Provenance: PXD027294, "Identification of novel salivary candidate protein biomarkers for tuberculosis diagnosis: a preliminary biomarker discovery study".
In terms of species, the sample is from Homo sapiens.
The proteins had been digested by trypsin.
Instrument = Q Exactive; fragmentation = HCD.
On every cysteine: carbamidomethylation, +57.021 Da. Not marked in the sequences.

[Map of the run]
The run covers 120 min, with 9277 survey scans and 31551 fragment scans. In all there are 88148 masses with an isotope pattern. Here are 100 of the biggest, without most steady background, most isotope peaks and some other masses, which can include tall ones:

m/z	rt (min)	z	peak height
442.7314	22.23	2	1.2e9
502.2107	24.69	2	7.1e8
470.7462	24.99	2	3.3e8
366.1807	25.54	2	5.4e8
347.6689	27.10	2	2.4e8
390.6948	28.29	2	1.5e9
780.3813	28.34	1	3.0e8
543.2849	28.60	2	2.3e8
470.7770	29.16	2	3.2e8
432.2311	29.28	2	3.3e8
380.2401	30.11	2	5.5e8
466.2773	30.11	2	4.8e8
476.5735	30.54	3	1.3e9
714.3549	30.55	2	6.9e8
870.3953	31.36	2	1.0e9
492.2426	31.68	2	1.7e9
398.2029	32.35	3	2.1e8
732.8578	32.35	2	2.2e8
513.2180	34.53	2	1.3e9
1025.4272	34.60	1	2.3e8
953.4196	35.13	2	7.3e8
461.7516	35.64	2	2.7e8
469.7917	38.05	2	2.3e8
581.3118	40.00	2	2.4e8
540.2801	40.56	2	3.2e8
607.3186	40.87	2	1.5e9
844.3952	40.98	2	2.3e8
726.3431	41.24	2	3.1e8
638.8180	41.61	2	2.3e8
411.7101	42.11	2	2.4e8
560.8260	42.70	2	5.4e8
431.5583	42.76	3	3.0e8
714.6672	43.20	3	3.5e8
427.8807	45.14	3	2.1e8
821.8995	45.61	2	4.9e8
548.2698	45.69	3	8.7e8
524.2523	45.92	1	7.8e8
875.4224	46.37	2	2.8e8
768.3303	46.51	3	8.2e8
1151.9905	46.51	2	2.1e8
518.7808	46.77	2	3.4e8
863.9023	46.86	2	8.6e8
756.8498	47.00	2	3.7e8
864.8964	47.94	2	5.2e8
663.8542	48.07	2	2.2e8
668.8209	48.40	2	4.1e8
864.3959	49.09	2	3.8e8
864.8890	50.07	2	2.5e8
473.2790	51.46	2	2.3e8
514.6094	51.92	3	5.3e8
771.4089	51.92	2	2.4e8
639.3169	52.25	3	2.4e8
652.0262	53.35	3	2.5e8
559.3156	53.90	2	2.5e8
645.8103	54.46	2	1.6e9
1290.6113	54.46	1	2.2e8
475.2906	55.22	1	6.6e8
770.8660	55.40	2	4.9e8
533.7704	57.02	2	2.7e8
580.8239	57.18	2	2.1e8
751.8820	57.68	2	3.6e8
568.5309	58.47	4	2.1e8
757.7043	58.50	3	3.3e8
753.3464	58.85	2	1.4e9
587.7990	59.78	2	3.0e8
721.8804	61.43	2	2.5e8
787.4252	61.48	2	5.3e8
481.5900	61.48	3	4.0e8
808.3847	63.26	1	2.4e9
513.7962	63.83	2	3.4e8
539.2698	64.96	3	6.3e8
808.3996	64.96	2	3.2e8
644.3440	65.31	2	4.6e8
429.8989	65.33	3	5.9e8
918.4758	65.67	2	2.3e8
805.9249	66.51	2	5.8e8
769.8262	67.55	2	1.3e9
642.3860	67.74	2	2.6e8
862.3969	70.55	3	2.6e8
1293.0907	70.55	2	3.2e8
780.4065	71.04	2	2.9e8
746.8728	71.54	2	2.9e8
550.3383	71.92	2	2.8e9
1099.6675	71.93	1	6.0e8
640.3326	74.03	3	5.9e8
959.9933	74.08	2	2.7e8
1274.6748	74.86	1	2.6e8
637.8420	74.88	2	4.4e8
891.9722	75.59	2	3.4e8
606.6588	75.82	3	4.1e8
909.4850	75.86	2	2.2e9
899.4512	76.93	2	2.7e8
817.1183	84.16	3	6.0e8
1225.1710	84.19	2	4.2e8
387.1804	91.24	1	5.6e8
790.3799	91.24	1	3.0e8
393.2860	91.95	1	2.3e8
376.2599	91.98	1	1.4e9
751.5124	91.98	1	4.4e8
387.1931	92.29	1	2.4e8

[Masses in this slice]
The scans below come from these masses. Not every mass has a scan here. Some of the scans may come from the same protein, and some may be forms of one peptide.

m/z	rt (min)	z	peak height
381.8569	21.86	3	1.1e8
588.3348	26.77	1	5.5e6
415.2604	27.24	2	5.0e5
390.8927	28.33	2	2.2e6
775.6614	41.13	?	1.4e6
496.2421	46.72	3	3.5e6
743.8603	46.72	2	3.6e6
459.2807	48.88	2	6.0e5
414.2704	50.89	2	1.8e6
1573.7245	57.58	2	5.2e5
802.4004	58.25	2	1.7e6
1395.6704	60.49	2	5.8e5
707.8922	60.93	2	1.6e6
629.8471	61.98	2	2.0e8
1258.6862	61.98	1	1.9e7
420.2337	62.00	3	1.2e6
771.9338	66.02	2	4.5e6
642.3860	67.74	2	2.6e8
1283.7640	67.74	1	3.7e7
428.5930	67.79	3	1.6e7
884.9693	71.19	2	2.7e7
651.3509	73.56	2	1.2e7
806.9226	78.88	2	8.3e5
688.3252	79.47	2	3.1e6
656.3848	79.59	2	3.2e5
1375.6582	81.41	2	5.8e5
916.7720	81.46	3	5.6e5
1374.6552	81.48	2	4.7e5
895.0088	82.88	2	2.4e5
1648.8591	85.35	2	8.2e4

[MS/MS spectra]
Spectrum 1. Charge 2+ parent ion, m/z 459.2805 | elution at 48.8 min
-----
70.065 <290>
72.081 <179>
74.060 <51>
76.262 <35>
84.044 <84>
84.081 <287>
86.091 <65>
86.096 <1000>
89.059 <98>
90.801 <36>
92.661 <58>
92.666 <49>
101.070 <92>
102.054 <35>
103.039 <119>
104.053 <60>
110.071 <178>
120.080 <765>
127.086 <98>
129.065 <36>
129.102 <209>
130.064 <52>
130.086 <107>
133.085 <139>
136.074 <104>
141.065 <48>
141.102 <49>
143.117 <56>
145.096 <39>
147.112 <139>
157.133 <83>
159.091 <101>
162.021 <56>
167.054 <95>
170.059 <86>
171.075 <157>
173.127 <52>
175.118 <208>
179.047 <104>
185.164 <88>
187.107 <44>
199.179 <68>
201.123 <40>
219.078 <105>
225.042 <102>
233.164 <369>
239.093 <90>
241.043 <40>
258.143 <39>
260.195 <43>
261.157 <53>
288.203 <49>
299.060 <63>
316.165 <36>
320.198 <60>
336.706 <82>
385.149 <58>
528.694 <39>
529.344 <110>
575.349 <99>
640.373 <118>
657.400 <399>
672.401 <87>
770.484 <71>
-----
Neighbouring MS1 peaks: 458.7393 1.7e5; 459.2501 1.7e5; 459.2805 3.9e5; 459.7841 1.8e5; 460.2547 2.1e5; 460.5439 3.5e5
Peaks accounted for: Q-NH3 immonium (84.044) | L/I immonium (86.096) | Q immonium (101.070) | F immonium (120.080) | y(1) (175.118) | a(2) (233.164) | b(2) (261.157) | y(2) (288.203) | y(4) (529.344) | y(5)-NH3 (640.373) | y(5) (657.400) | y(6) (770.484)
Possible peptides: {"FIQQLLR": "probable"}
From: Actin-related protein 3 (ACTR3, P61158) (or a close relative)

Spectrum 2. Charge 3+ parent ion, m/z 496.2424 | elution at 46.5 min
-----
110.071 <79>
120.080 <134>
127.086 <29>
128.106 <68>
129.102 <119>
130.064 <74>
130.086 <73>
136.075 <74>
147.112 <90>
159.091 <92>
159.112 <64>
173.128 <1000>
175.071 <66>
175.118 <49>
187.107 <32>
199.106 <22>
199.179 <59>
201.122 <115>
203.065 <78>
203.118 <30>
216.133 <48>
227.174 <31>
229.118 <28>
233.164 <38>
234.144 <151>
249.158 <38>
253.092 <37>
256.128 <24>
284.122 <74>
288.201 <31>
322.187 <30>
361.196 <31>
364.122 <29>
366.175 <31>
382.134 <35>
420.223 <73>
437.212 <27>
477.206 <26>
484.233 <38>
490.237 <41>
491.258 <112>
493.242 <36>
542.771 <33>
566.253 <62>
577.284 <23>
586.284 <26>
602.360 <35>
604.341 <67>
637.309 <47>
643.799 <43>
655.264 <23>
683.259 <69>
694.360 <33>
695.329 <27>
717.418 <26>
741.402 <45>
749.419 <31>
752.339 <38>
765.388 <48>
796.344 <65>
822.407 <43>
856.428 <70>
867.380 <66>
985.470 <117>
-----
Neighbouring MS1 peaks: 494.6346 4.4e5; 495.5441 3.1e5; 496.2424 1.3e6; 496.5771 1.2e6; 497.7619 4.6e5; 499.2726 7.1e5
Peaks accounted for: H immonium (110.071) | y(1)-H2O (129.102) | y(1)-NH3 (130.086) | y(1) (147.112) | W immonium (159.091) | internal SV-CO (159.112) | a(2) (173.128) | internal DS-CO (175.071) | internal SV (187.107) | b(2) (201.122) | internal DS (203.065) | y(2)-H2O (216.133) | internal ID (229.118) | y(2) (234.144) | internal DH (253.092) | internal HLA (322.187) | internal EDH-H2O (364.122) | internal DHL (366.175) | internal EDH (382.134) | y(3) (420.223) | internal DHLA (437.212) | b(5)-H2O (484.233) | precursor-H2O+++ (490.237) | y(4) (491.258) | y(8)++ (493.242) | y(9)++ (542.771) | y(10)-H2O++ (577.284) | y(10)++ (586.284) | y(5) (604.341) | y(11)++ (643.799) | y(6) (741.402) | y(7) (856.428) | y(8) (985.470)
Possible peptides: {"SIDSVEDHLAWSK": "confident"}
From: Peroxiredoxin-6 (PRDX6, P30041)

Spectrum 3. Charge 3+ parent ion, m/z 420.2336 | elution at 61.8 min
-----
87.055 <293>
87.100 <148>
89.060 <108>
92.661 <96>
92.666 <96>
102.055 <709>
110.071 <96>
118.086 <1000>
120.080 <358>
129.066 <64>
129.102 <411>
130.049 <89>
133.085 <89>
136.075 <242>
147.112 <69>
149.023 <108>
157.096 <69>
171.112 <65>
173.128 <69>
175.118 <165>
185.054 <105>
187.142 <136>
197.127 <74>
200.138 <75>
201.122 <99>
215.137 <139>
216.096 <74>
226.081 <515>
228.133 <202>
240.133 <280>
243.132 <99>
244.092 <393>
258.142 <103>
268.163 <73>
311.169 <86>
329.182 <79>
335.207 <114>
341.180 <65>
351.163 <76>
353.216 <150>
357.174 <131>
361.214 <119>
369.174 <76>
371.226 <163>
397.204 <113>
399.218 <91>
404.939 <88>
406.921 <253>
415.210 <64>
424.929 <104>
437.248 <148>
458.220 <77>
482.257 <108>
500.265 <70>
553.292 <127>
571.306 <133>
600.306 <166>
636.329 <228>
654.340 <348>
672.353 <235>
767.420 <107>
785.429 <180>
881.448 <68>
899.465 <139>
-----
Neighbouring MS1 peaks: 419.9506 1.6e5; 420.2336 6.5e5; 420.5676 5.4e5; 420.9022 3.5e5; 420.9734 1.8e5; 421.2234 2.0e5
Peaks accounted for: N immonium (87.055) | a(1) (102.055) | y(1) (118.086) | b(2)-H2O (240.133) | b(2) (258.142) | internal TIN-H2O (311.169) | internal TIN (329.182) | b(3)-H2O (353.216) | internal INE (357.174) | b(3) (371.226) | internal TINE (458.220) | b(4)-H2O (482.257) | b(4) (500.265) | b(5)-H2O (553.292) | b(5) (571.306) | b(6)-H2O (654.340) | b(6) (672.353) | b(7)-H2O (767.420) | b(7) (785.429) | b(8)-H2O (881.448) | b(8) (899.465)
Possible peptides: {"EKLEATINELV": "confident"}
From: Thioredoxin (TXN, P10599)

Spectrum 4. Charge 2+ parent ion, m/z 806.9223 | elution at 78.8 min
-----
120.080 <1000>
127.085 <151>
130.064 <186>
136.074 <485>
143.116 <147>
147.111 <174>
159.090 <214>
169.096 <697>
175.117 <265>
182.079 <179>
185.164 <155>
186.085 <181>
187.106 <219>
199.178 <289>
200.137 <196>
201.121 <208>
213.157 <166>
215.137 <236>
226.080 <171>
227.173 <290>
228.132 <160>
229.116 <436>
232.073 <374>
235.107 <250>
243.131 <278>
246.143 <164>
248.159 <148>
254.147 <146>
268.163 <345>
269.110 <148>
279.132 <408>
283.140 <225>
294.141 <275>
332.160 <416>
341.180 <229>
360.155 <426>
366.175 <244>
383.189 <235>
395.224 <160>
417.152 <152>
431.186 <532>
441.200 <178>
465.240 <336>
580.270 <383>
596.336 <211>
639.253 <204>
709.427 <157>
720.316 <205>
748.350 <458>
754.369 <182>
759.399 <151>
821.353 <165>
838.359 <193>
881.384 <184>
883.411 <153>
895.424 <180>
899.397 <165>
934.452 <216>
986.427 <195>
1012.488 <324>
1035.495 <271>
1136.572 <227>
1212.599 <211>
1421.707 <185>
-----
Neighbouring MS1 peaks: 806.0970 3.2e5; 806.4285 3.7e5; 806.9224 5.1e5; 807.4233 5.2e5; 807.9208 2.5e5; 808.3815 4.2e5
Peaks accounted for: y(2)-H2O (228.132) | y(2)-NH3 (229.116) | b(2) (232.073) | y(2) (246.143) | b(4) (417.152) | b(7)-NH3 (639.253) | b(10)-H2O (881.384) | b(10) (899.397) | b(11) (1012.488)
Possible peptides: {"ACANPAAGSVILLENL": "likely"}
From: Phosphoglycerate kinase 1 (PGK1, P00558), if the peptide is right

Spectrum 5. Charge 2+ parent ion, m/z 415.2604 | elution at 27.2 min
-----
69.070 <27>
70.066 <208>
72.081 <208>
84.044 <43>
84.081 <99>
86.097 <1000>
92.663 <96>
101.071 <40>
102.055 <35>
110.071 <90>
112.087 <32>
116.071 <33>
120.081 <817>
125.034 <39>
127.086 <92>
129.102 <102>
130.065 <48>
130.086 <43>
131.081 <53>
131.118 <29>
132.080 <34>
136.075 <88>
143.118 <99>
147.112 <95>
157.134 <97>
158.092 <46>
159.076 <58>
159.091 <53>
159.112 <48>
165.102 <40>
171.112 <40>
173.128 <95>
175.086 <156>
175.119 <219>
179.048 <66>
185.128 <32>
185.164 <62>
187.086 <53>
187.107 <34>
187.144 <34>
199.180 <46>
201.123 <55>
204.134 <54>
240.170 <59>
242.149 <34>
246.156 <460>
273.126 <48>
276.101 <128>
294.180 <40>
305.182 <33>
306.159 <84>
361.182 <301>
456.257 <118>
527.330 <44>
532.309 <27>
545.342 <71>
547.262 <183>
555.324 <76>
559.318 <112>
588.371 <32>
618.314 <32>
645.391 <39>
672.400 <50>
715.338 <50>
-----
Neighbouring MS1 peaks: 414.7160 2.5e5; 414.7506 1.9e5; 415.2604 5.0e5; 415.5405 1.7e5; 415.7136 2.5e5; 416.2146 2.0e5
Peaks accounted for: K-NH3 immonium (84.081) | L/I immonium (86.097) | y(1)-H2O (129.102) | y(1)-NH3 (130.086) | y(1) (147.112) | a(2) (157.134) | b(2) (185.128) | y(2)-NH3 (187.107) | y(4)-NH3++ (201.123) | y(2) (204.134) | b(3) (242.149) | y(3) (305.182) | y(6) (588.371) | y(7) (645.391)
Possible peptides: {"LAGGLLTGK": "possible"}
From: Aflatoxin B1 aldehyde reductase member 2 (AKR7A2, O43488) (or a close relative), if the peptide is right

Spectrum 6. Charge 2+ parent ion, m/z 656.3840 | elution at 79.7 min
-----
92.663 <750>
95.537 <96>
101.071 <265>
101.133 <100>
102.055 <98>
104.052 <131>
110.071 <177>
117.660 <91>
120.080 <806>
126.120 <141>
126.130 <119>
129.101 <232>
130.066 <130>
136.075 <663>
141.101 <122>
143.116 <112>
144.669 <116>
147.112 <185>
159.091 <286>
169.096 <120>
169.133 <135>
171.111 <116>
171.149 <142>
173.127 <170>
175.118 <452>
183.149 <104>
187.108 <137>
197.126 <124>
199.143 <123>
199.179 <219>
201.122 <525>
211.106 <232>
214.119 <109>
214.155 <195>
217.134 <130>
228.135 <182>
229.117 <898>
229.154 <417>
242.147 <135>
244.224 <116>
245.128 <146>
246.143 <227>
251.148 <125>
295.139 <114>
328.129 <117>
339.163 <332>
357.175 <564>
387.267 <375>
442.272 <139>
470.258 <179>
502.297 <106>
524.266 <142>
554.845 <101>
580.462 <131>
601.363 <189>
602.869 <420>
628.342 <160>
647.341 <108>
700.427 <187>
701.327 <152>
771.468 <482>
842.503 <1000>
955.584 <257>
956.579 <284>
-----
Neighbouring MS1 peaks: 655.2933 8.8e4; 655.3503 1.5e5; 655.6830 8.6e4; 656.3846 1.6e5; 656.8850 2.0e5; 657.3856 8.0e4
Peaks accounted for: Q immonium (101.071) | a(1) (102.055) | y(1) (175.118) | a(2) (201.122) | b(2)-H2O (211.106) | b(2) (229.117) | internal AAV (242.147) | b(3)-H2O (339.163) | b(3) (357.175) | y(3) (387.267) | b(4) (470.258) | y(4) (502.297) | b(5)-NH3 (524.266) | y(5) (601.363) | y(6) (700.427) | y(7) (771.468) | y(8) (842.503) | y(9) (955.584) | y(9) isotope (956.579)
Possible peptides: {"T[+27.9949]VQIAAVVDVIR": "possible", "[+27.9949]-TVQIAAVVDVIR": "unlikely"}
The peaks do not settle the modification site.
From: Prolactin-inducible protein (PIP, P12273)

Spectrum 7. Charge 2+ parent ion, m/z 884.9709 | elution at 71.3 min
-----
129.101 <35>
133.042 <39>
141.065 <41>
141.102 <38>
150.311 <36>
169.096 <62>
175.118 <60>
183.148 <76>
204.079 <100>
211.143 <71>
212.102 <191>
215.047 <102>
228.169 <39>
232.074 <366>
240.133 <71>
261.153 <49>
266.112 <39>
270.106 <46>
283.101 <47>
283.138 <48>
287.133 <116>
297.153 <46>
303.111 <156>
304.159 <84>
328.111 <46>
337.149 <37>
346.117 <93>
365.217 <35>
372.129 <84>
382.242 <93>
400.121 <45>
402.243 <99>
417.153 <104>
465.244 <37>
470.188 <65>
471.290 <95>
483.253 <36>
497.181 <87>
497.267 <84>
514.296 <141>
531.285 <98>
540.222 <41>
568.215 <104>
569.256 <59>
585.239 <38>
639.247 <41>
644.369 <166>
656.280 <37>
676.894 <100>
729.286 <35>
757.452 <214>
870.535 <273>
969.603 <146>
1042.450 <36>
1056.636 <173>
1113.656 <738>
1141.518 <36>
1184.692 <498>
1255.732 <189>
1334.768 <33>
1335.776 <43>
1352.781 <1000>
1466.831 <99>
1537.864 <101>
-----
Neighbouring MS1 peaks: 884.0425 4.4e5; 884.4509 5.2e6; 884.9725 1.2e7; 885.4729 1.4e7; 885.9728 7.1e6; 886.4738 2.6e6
Peaks accounted for: C(cam) immonium (133.042) | internal PA-CO (141.102) | internal PA (169.096) | y(1) (175.118) | a(2) (204.079) | internal NP (212.102) | b(2) (232.074) | internal PAA (240.133) | internal ANP (283.138) | internal AAGS (287.133) | internal PAAG (297.153) | b(3) (303.111) | internal CAN (346.117) | y(3) (402.243) | b(4) (417.153) | internal PAAGSV (483.253) | b(5)-NH3 (497.181) | y(4) (531.285) | b(6)-NH3 (568.215) | b(6) (585.239) | b(7)-NH3 (639.247) | y(5) (644.369) | b(7) (656.280) | y(13)++ (676.894) | y(6) (757.452) | y(7) (870.535) | y(8) (969.603) | y(9) (1056.636) | y(10) (1113.656) | y(11) (1184.692) | y(12) (1255.732) | y(13)-H2O (1334.768) | y(13)-H2O isotope (1335.776) | y(13) (1352.781) | y(14) (1466.831) | y(15) (1537.864)
Possible peptides: {"ACANPAAGSVILLENLR": "confident"}
From: Phosphoglycerate kinase 1 (PGK1, P00558)

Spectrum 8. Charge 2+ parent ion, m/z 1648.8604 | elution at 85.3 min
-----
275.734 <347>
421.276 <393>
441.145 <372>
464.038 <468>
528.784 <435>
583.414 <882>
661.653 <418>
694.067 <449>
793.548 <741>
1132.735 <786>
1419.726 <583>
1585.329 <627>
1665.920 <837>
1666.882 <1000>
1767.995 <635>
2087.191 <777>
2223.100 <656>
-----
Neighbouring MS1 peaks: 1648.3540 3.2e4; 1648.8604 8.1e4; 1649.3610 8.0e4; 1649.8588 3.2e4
Peaks accounted for: y(5) (583.414) | y(7) (793.548) | y(10) (1132.735) | y(15) (1665.920)
Possible peptides: {"EQYESFEIIAFATTPDGYTPELPLPLIIK with an M+1 precursor": "possible"}
From: Desmocollin-2 (DSC2, Q02487), if the peptide is right

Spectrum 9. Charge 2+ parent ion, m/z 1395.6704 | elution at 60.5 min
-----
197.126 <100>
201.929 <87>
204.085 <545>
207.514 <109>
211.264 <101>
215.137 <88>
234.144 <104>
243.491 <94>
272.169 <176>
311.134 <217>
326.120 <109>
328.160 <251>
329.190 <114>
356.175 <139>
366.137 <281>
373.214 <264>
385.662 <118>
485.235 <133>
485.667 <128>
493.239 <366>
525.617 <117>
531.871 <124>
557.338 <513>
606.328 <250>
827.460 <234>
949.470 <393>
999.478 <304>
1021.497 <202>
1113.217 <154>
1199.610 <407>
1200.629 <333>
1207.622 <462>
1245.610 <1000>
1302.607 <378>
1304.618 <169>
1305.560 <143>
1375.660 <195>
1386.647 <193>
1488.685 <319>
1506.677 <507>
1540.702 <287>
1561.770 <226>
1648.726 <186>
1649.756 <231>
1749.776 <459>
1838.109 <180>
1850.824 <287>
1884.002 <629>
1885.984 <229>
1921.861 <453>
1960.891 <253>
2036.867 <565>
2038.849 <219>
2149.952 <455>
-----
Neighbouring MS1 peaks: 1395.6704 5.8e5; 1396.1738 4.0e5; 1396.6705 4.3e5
Peaks accounted for: y(2) (272.169) | b(3)-NH3 (311.134) | b(3) (328.160) | y(3) (373.214) | y(5) (557.338) | y(8) (949.470) | y(11) (1245.610) | b(12) (1302.607) | precursor-H2O++ (1386.647) | y(13) (1488.685) | y(14) (1648.726) | y(15) (1749.776) | y(16) (1850.824) | y(17) (1921.861) | y(18) (2036.867) | y(19) (2149.952)
Possible peptides: {"QAQVTLIDATTCNEPQAYNDAITPR": "confident"}
From: Transmembrane protease serine 11E (TMPRSS11E, Q9UL52)

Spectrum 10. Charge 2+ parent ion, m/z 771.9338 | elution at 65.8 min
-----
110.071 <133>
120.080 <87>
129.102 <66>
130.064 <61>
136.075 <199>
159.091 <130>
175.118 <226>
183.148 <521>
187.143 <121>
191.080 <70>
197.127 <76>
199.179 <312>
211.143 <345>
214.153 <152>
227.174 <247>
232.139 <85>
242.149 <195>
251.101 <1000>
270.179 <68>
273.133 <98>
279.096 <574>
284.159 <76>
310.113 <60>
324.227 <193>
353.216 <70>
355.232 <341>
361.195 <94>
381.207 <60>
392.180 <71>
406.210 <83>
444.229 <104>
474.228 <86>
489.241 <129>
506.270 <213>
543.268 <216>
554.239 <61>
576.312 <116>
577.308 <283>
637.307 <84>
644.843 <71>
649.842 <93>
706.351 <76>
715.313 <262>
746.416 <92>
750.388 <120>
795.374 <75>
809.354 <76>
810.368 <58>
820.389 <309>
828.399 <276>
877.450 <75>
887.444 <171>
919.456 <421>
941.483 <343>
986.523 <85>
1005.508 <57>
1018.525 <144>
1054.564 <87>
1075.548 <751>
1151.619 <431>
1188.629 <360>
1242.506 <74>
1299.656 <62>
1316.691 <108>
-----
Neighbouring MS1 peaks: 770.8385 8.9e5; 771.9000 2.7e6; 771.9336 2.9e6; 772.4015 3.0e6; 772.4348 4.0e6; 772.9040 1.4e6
Peaks accounted for: F immonium (120.080) | y(1) (175.118) | a(2) (199.179) | b(2) (227.174) | internal IGV (270.179) | b(3) (355.232) | y(4)-NH3 (489.241) | y(4) (506.270) | y(5) (577.308) | y(12)-H2O++ (649.842) | y(6) (706.351) | y(7) (820.389) | y(8) (919.456) | y(9) (1018.525) | y(10) (1075.548) | y(11) (1188.629) | y(12)-NH3 (1299.656) | y(12) (1316.691)
Possible peptides: {"ILQIGVVNEAPFSR": "confident"}
From: Desmocollin-2 (DSC2, Q02487)

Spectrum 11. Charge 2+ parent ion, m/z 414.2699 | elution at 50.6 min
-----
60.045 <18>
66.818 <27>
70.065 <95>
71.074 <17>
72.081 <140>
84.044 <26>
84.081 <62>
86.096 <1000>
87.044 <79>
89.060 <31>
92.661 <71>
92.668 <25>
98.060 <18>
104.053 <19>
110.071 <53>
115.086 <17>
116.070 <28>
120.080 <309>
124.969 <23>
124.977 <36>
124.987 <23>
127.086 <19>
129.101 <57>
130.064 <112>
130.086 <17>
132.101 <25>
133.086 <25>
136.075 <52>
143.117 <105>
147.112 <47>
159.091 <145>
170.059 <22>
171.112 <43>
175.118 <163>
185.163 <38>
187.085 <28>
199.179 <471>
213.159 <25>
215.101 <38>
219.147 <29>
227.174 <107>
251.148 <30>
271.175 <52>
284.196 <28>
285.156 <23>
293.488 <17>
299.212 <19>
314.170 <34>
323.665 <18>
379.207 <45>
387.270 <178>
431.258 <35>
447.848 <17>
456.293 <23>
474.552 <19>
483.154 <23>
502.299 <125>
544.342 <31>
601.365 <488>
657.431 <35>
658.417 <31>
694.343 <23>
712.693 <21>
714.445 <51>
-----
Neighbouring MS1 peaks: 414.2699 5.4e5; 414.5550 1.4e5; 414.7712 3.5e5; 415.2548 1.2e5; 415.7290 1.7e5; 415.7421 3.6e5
Peaks accounted for: V immonium (72.081) | L/I immonium (86.096) | y(1) (175.118) | internal IV-CO (185.163) | a(2) (199.179) | internal IV (213.159) | internal VD (215.101) | b(2) (227.174) | y(2)-NH3 (271.175) | internal VDV (314.170) | y(3) (387.270) | y(4) (502.299) | y(5) (601.365) | y(6) (714.445)
Possible peptides: {"LIVDVIR": "likely"}
From: Ras GTPase-activating-like protein IQGAP1 (IQGAP1, P46940), if the peptide is right

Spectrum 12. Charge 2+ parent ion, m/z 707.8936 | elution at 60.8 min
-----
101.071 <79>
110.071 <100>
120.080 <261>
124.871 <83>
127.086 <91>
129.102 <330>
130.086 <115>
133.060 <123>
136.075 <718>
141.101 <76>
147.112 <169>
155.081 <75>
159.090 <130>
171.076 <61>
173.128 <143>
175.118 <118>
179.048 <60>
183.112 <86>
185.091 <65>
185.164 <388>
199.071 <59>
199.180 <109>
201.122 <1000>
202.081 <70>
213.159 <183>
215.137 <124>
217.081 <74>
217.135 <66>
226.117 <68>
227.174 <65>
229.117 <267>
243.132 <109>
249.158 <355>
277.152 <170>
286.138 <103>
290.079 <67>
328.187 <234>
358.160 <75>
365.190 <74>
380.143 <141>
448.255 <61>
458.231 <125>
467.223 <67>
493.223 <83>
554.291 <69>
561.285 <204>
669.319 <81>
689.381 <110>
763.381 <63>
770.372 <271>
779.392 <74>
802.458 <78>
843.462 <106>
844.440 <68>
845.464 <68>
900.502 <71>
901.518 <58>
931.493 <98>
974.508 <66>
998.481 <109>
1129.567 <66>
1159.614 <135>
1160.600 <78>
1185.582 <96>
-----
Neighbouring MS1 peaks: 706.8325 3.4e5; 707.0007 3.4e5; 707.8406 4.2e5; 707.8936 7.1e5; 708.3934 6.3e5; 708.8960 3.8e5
Peaks accounted for: y(1)-H2O (129.102) | y(1)-NH3 (130.086) | y(1) (147.112) | a(2) (185.164) | b(2) (213.159) | b(3) (328.187) | y(5) (561.285) | y(7) (845.464) | y(8) (974.508) | y(10)-NH3 (1185.582)
Possible peptides: {"VLDLELK[+43.0058]GDIEK": "likely"}
From: Annexin A1 (ANXA1, P04083), if the peptide is right

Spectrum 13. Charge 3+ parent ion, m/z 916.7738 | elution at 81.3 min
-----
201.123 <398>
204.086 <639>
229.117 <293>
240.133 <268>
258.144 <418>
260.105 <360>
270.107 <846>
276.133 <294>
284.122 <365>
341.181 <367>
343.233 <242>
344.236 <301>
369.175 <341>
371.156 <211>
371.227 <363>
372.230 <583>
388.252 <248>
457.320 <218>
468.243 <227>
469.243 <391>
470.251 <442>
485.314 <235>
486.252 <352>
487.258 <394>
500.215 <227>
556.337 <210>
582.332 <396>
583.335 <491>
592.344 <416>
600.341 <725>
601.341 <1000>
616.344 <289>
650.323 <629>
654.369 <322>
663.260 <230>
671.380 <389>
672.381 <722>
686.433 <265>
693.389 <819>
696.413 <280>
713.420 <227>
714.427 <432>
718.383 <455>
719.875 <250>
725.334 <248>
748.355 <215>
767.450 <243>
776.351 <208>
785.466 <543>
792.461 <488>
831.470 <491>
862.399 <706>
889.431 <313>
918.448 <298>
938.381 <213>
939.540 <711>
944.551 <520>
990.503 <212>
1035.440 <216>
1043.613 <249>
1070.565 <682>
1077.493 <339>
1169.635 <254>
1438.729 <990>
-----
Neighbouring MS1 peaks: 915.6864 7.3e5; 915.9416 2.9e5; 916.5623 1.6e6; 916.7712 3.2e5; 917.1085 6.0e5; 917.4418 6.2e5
Peaks accounted for: internal VTG-H2O (240.133) | internal VTG (258.144) | b(2) (260.105) | internal PGD (270.107) | internal FGA (276.133) | internal PDA (284.122) | internal PGDV (369.175) | internal PDAS (371.156) | y(4)-NH3 (371.227) | y(4) (388.252) | b(4) (470.251) | internal PGDVM (500.215) | y(6) (592.344) | internal PDASYE (663.260) | y(7) (693.389) | y(14)++ (719.875) | b(7)-H2O (725.334) | y(8) (792.461) | y(9) (939.540) | b(9) (1035.440) | y(10) (1070.565) | y(11) (1169.635) | y(14) (1438.729)
Possible peptides: {"VCLPDASYEFQPGDVMFVTGFGALK": "probable"}
From: Transmembrane protease serine 11E (TMPRSS11E, Q9UL52)

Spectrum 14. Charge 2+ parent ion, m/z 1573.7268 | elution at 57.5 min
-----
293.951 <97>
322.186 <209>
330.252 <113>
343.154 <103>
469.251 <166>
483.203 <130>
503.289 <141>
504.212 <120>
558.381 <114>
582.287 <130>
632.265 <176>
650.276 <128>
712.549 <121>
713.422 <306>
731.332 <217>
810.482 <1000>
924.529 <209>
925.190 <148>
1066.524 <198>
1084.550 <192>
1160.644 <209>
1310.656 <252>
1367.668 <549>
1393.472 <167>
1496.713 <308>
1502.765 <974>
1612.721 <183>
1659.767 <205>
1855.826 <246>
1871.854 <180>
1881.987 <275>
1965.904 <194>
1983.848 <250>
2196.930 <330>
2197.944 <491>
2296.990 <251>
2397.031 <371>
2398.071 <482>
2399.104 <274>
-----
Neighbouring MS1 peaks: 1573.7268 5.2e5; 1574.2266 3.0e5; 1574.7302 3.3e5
Peaks accounted for: y(4) (503.289) | b(7)-H2O (632.265) | b(7) (650.276) | y(6) (713.422) | b(8)-H2O (731.332) | y(7) (810.482) | y(8) (924.529) | y(9)-H2O (1066.524) | y(9) (1084.550) | y(11) (1310.656) | y(12) (1367.668) | y(13) (1496.713) | y(17) (1983.848) | y(19) (2197.944) | y(20) (2296.990) | y(21) (2398.071)
Possible peptides: {"SAMSTATVTVN[+0.9840]VEDQDEGPECNPPIQTVR": "possible", "SAMSTATVTVNVEDQ[+0.9840]DEGPECNPPIQTVR": "unlikely"}
The peaks do not settle the modification site.
From: Desmocollin-2 (DSC2, Q02487), if the peptide is right

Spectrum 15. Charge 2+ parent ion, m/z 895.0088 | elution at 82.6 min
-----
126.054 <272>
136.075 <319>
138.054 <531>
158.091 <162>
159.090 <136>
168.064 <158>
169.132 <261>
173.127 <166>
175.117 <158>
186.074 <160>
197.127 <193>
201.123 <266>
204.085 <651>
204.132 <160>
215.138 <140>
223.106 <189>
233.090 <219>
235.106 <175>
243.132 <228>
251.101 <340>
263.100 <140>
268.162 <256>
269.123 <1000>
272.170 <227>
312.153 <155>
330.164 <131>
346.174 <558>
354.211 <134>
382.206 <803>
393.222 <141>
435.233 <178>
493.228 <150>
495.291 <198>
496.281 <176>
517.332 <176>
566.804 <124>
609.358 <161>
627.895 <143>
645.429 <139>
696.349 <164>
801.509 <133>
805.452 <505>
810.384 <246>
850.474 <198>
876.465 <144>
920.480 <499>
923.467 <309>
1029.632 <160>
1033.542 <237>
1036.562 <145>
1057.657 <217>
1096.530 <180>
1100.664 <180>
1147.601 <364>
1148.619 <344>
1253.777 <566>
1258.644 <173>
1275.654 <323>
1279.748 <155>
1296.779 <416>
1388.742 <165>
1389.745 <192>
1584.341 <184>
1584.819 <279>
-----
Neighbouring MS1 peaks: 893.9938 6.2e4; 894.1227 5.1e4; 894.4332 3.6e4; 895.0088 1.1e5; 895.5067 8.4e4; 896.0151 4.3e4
Peaks accounted for: Y immonium (136.075) | y(2) (204.132) | a(2) (223.106) | b(2)-H2O (233.090) | b(2) (251.101) | b(3)-H2O (346.174) | b(4) (493.228) | y(5) (517.332) | y(7) (801.509) | y(9) (1029.632) | y(10) (1100.664) | y(12)-NH3 (1279.748) | y(12) (1296.779)
Possible peptides: {"YSLEPVAVELK[+43.0058]SLLGK": "unlikely"}
From: Phosphoglycerate kinase 1 (PGK1, P00558), if the peptide is right

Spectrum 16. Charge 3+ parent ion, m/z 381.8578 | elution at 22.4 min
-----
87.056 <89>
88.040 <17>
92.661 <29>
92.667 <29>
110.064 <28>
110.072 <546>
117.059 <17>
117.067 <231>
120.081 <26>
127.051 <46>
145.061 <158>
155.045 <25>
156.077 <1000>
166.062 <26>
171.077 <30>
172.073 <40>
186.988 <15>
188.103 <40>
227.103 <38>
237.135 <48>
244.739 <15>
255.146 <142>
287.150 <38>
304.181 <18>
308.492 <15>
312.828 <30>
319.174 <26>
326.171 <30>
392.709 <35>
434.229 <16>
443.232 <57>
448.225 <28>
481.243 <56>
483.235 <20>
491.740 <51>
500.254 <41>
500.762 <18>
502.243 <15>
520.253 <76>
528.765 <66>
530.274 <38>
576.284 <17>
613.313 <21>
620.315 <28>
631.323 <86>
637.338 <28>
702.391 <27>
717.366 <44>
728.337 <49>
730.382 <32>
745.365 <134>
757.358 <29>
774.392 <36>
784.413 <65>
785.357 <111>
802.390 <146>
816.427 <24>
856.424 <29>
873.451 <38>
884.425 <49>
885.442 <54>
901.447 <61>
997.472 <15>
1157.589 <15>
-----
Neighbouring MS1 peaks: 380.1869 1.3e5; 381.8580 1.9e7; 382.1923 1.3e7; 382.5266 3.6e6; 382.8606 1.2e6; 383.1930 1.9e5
Peaks accounted for: D immonium (88.040) | H immonium (110.072) | a(2) (117.067) | b(2)-H2O (127.051) | b(2) (145.061) | y(5)++ (319.174) | y(8)-NH3++ (491.740) | y(8)++ (500.254) | y(9)-NH3++ (520.253) | y(9)++ (528.765) | b(6) (620.315) | y(5) (637.338) | b(7) (717.366) | y(6) (774.392) | y(7)-NH3 (885.442)
Possible peptides: {"SGPQHIPHDR": "probable"}
From: Isoform 3 of E3 ubiquitin-protein ligase RNF170 (RNF170, Q96K19-3)

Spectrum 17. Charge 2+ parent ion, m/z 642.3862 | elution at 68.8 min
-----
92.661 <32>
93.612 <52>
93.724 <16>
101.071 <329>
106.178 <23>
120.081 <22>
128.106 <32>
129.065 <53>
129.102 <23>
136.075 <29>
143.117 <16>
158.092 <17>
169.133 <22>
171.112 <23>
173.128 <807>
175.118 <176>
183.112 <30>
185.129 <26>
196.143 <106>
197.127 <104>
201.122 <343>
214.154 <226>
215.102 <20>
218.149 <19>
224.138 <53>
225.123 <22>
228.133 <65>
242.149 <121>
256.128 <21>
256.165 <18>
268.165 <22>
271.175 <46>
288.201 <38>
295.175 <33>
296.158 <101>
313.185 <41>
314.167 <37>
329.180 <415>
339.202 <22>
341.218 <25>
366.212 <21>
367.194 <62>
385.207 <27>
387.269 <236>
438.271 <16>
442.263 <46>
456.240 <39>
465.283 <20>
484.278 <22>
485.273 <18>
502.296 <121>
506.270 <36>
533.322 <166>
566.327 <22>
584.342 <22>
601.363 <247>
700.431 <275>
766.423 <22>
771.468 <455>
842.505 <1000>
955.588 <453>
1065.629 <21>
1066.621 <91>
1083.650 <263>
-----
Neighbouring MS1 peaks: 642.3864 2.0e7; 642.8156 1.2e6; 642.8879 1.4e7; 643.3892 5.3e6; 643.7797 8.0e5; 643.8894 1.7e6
Peaks accounted for: Q immonium (101.071) | internal AV-CO (143.117) | y(1)-NH3 (158.092) | internal AV (171.112) | a(2) (173.128) | y(1) (175.118) | b(2)-H2O (183.112) | internal IA (185.129) | b(2) (201.122) | internal QI-CO (214.154) | internal VD (215.102) | internal VQ (228.133) | internal QI (242.149) | internal IAA (256.165) | y(2)-NH3 (271.175) | y(2) (288.201) | internal QIA (313.185) | internal VVD (314.167) | b(3) (329.180) | internal VQI (341.218) | internal AVVD (385.207) | y(3) (387.269) | b(4) (442.263) | y(4)-NH3 (485.273) | y(4) (502.296) | y(10)-H2O++ (533.322) | b(6)-H2O (566.327) | b(6) (584.342) | y(5) (601.363) | y(6) (700.431) | y(7) (771.468) | y(8) (842.505) | y(9) (955.588) | y(10)-H2O (1065.629) | y(10)-NH3 (1066.621) | y(10) (1083.650)
Possible peptides: {"TVQIAAVVDVIR": "confident"}
From: Prolactin-inducible protein (PIP, P12273)

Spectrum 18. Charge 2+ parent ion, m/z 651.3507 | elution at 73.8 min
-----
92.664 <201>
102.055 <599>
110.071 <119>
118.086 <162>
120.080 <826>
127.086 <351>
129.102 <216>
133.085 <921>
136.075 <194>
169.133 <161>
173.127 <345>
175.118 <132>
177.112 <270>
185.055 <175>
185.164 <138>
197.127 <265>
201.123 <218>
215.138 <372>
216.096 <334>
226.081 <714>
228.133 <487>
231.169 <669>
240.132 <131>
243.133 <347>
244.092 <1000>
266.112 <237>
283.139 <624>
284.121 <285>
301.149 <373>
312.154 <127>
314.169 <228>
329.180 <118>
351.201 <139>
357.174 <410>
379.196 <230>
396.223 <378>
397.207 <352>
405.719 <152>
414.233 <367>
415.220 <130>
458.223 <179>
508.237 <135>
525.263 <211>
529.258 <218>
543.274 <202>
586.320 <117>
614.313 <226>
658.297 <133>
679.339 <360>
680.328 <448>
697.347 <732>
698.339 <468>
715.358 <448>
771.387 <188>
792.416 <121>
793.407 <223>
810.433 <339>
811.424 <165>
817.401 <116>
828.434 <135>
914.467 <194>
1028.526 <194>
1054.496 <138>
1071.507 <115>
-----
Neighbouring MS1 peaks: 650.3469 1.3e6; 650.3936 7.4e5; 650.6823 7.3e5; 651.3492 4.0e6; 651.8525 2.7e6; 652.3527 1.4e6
Compared with scan 3, the neutral mass is about 43.01 Da heavier. The peaks in common include that scan's y(1). Shifted by that mass: that scan's b(2) to 301.149, b(3) to 414.233, b(4) to 543.274, b(5) to 614.313, b(6) to 715.358.
Peaks accounted for: E immonium (102.055) | y(1) (118.086) | y(2) (231.169) | b(2)-H2O (283.139) | b(2)-NH3 (284.121) | b(2) (301.149) | internal LEA (314.169) | internal TIN (329.180) | internal INE (357.174) | b(3)-H2O (396.223) | b(3)-NH3 (397.207) | b(7)-H2O++ (405.719) | b(3) (414.233) | internal LEAT (415.220) | internal TINE (458.223) | b(4)-H2O (525.263) | b(4) (543.274) | a(5) (586.320) | b(5) (614.313) | b(6)-H2O (697.347) | b(6) (715.358) | b(7)-H2O (810.433) | b(7) (828.434) | b(9)-NH3 (1054.496)
Possible peptides: {"[+43.0058]-EKLEATINELV": "possible", "EK[+43.0058]LEATINELV": "unlikely"}
The peaks do not settle the modification site.
From: Thioredoxin (TXN, P10599)

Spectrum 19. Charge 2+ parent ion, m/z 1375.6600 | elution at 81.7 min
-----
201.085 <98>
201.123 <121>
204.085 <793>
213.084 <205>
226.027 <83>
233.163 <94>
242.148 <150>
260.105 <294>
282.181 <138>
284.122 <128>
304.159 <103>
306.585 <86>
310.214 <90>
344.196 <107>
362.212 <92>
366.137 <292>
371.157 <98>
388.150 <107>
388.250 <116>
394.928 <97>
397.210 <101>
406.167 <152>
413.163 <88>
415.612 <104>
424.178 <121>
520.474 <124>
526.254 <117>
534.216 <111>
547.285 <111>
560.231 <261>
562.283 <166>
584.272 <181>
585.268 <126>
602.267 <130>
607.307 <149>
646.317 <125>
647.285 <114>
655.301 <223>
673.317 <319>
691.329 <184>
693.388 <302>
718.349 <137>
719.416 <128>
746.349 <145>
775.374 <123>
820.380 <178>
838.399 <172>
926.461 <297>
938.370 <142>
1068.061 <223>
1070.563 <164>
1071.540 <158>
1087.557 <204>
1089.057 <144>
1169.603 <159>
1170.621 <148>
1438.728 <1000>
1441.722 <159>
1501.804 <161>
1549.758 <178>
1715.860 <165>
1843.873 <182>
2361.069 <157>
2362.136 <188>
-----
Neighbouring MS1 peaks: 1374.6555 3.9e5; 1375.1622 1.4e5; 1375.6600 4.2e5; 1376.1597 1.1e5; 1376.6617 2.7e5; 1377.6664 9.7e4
Peaks accounted for: internal GAL (242.148) | b(2) (260.105) | internal PDA (284.122) | internal PDAS (371.157) | y(4) (388.250) | internal PDASY (534.216) | b(5) (585.268) | internal PGDVMF (647.285) | y(7) (693.388) | y(10) (1070.563) | y(14) (1438.728) | y(15)-NH3 (1549.758) | b(21) (2361.069)
Possible peptides: {"VCLPDASYEFQPGDVMFVTGFGALK with an M+2 precursor": "probable"}
From: Transmembrane protease serine 11E (TMPRSS11E, Q9UL52)

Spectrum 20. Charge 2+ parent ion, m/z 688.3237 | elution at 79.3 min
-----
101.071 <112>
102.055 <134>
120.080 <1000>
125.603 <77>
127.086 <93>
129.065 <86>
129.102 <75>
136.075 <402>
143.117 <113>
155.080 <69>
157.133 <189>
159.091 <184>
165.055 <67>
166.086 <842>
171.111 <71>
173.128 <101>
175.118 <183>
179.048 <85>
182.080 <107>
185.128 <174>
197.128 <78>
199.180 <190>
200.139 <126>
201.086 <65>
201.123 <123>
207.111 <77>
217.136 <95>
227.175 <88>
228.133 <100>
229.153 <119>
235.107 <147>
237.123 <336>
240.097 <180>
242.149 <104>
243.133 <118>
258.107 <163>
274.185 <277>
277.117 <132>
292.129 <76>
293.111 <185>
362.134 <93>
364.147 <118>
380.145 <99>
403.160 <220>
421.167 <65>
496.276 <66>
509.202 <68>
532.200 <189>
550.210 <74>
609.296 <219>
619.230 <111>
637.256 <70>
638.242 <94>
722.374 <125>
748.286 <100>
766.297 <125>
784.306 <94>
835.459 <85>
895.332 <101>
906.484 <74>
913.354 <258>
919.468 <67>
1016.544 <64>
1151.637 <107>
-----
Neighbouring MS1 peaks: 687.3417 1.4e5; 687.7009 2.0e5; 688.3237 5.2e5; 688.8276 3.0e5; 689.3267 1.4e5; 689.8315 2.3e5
Peaks accounted for: Q immonium (101.071) | a(1) (102.055) | F immonium (120.080) | Y immonium (136.075) | internal IA-CO (157.133) | y(1) (166.086) | internal IA (185.128) | internal II-CO (199.180) | internal SF-CO (207.111) | internal II (227.175) | internal SF (235.107) | y(2) (237.123) | b(2)-H2O (240.097) | internal EI (243.133) | b(2) (258.107) | internal FE (277.117) | internal QY (292.129) | internal YE (293.111) | internal YES-H2O (362.134) | internal ESF (364.147) | internal YES (380.145) | b(3)-H2O (403.160) | b(3) (421.167) | b(4)-H2O (532.200) | b(4) (550.210) | b(5)-H2O (619.230) | b(6)-H2O (766.297) | b(6) (784.306) | b(7)-H2O (895.332) | b(7) (913.354)
Possible peptides: {"EQYESFEIIAF": "confident"}
From: Desmocollin-2 (DSC2, Q02487)

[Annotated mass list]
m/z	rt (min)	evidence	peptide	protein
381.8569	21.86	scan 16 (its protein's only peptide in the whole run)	SGPQHIPHDR	RNF170 (rests on one peptide)
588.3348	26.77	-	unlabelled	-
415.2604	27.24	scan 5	LAGGLLTGK (uncertain)	AKR7A2 (or a close relative), if the peptide is right
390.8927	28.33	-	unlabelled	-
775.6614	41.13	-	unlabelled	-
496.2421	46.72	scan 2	SIDSVEDHLAWSK	PRDX6
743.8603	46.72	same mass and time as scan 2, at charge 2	SIDSVEDHLAWSK	PRDX6
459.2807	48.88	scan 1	FIQQLLR	ACTR3 (or a close relative)
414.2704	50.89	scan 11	LIVDVIR (uncertain)	IQGAP1, if the peptide is right
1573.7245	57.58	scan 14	SAMSTATVTVN[+0.9840]VEDQDEGPECNPPIQTVR (only a guess)	DSC2, if the peptide is right
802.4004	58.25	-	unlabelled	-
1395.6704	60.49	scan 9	QAQVTLIDATTCNEPQAYNDAITPR	TMPRSS11E
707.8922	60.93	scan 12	VLDLELK[+43.0058]GDIEK (uncertain)	ANXA1, if the peptide is right
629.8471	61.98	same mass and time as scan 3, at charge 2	EKLEATINELV	TXN
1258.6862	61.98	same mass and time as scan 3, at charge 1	EKLEATINELV	TXN
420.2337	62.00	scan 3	EKLEATINELV	TXN
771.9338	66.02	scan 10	ILQIGVVNEAPFSR	DSC2
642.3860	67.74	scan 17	TVQIAAVVDVIR	PIP
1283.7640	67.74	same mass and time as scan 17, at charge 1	TVQIAAVVDVIR	PIP
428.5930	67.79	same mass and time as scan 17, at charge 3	TVQIAAVVDVIR	PIP
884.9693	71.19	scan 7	ACANPAAGSVILLENLR	PGK1
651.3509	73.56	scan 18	[+43.0058]-EKLEATINELV (site uncertain)	TXN
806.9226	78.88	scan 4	ACANPAAGSVILLENL (uncertain)	PGK1, if the peptide is right
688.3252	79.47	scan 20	EQYESFEIIAF	DSC2
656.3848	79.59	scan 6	T[+27.9949]VQIAAVVDVIR (site uncertain)	PIP
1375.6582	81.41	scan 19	VCLPDASYEFQPGDVMFVTGFGALK with an M+2 precursor	TMPRSS11E
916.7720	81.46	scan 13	VCLPDASYEFQPGDVMFVTGFGALK	TMPRSS11E
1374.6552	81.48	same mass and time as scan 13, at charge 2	VCLPDASYEFQPGDVMFVTGFGALK	TMPRSS11E
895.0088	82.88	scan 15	YSLEPVAVELK[+43.0058]SLLGK (only a guess)	PGK1, if the peptide is right
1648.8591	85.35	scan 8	EQYESFEIIAFATTPDGYTPELPLPLIIK with an M+1 precursor (uncertain)	DSC2, if the peptide is right

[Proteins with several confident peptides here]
- Scans 9, 13 and 19: 2 peptides of Transmembrane protease serine 11E (TMPRSS11E, Q9UL52). These scans cover residues 296-320 and 331-355 of its 423 residues.
- Scans 10 and 20: 2 peptides of Desmocollin-2 (DSC2, Q02487). These scans cover residues 204-214 and 432-445 of its 901 residues. Scans 8 and 14 may belong here too.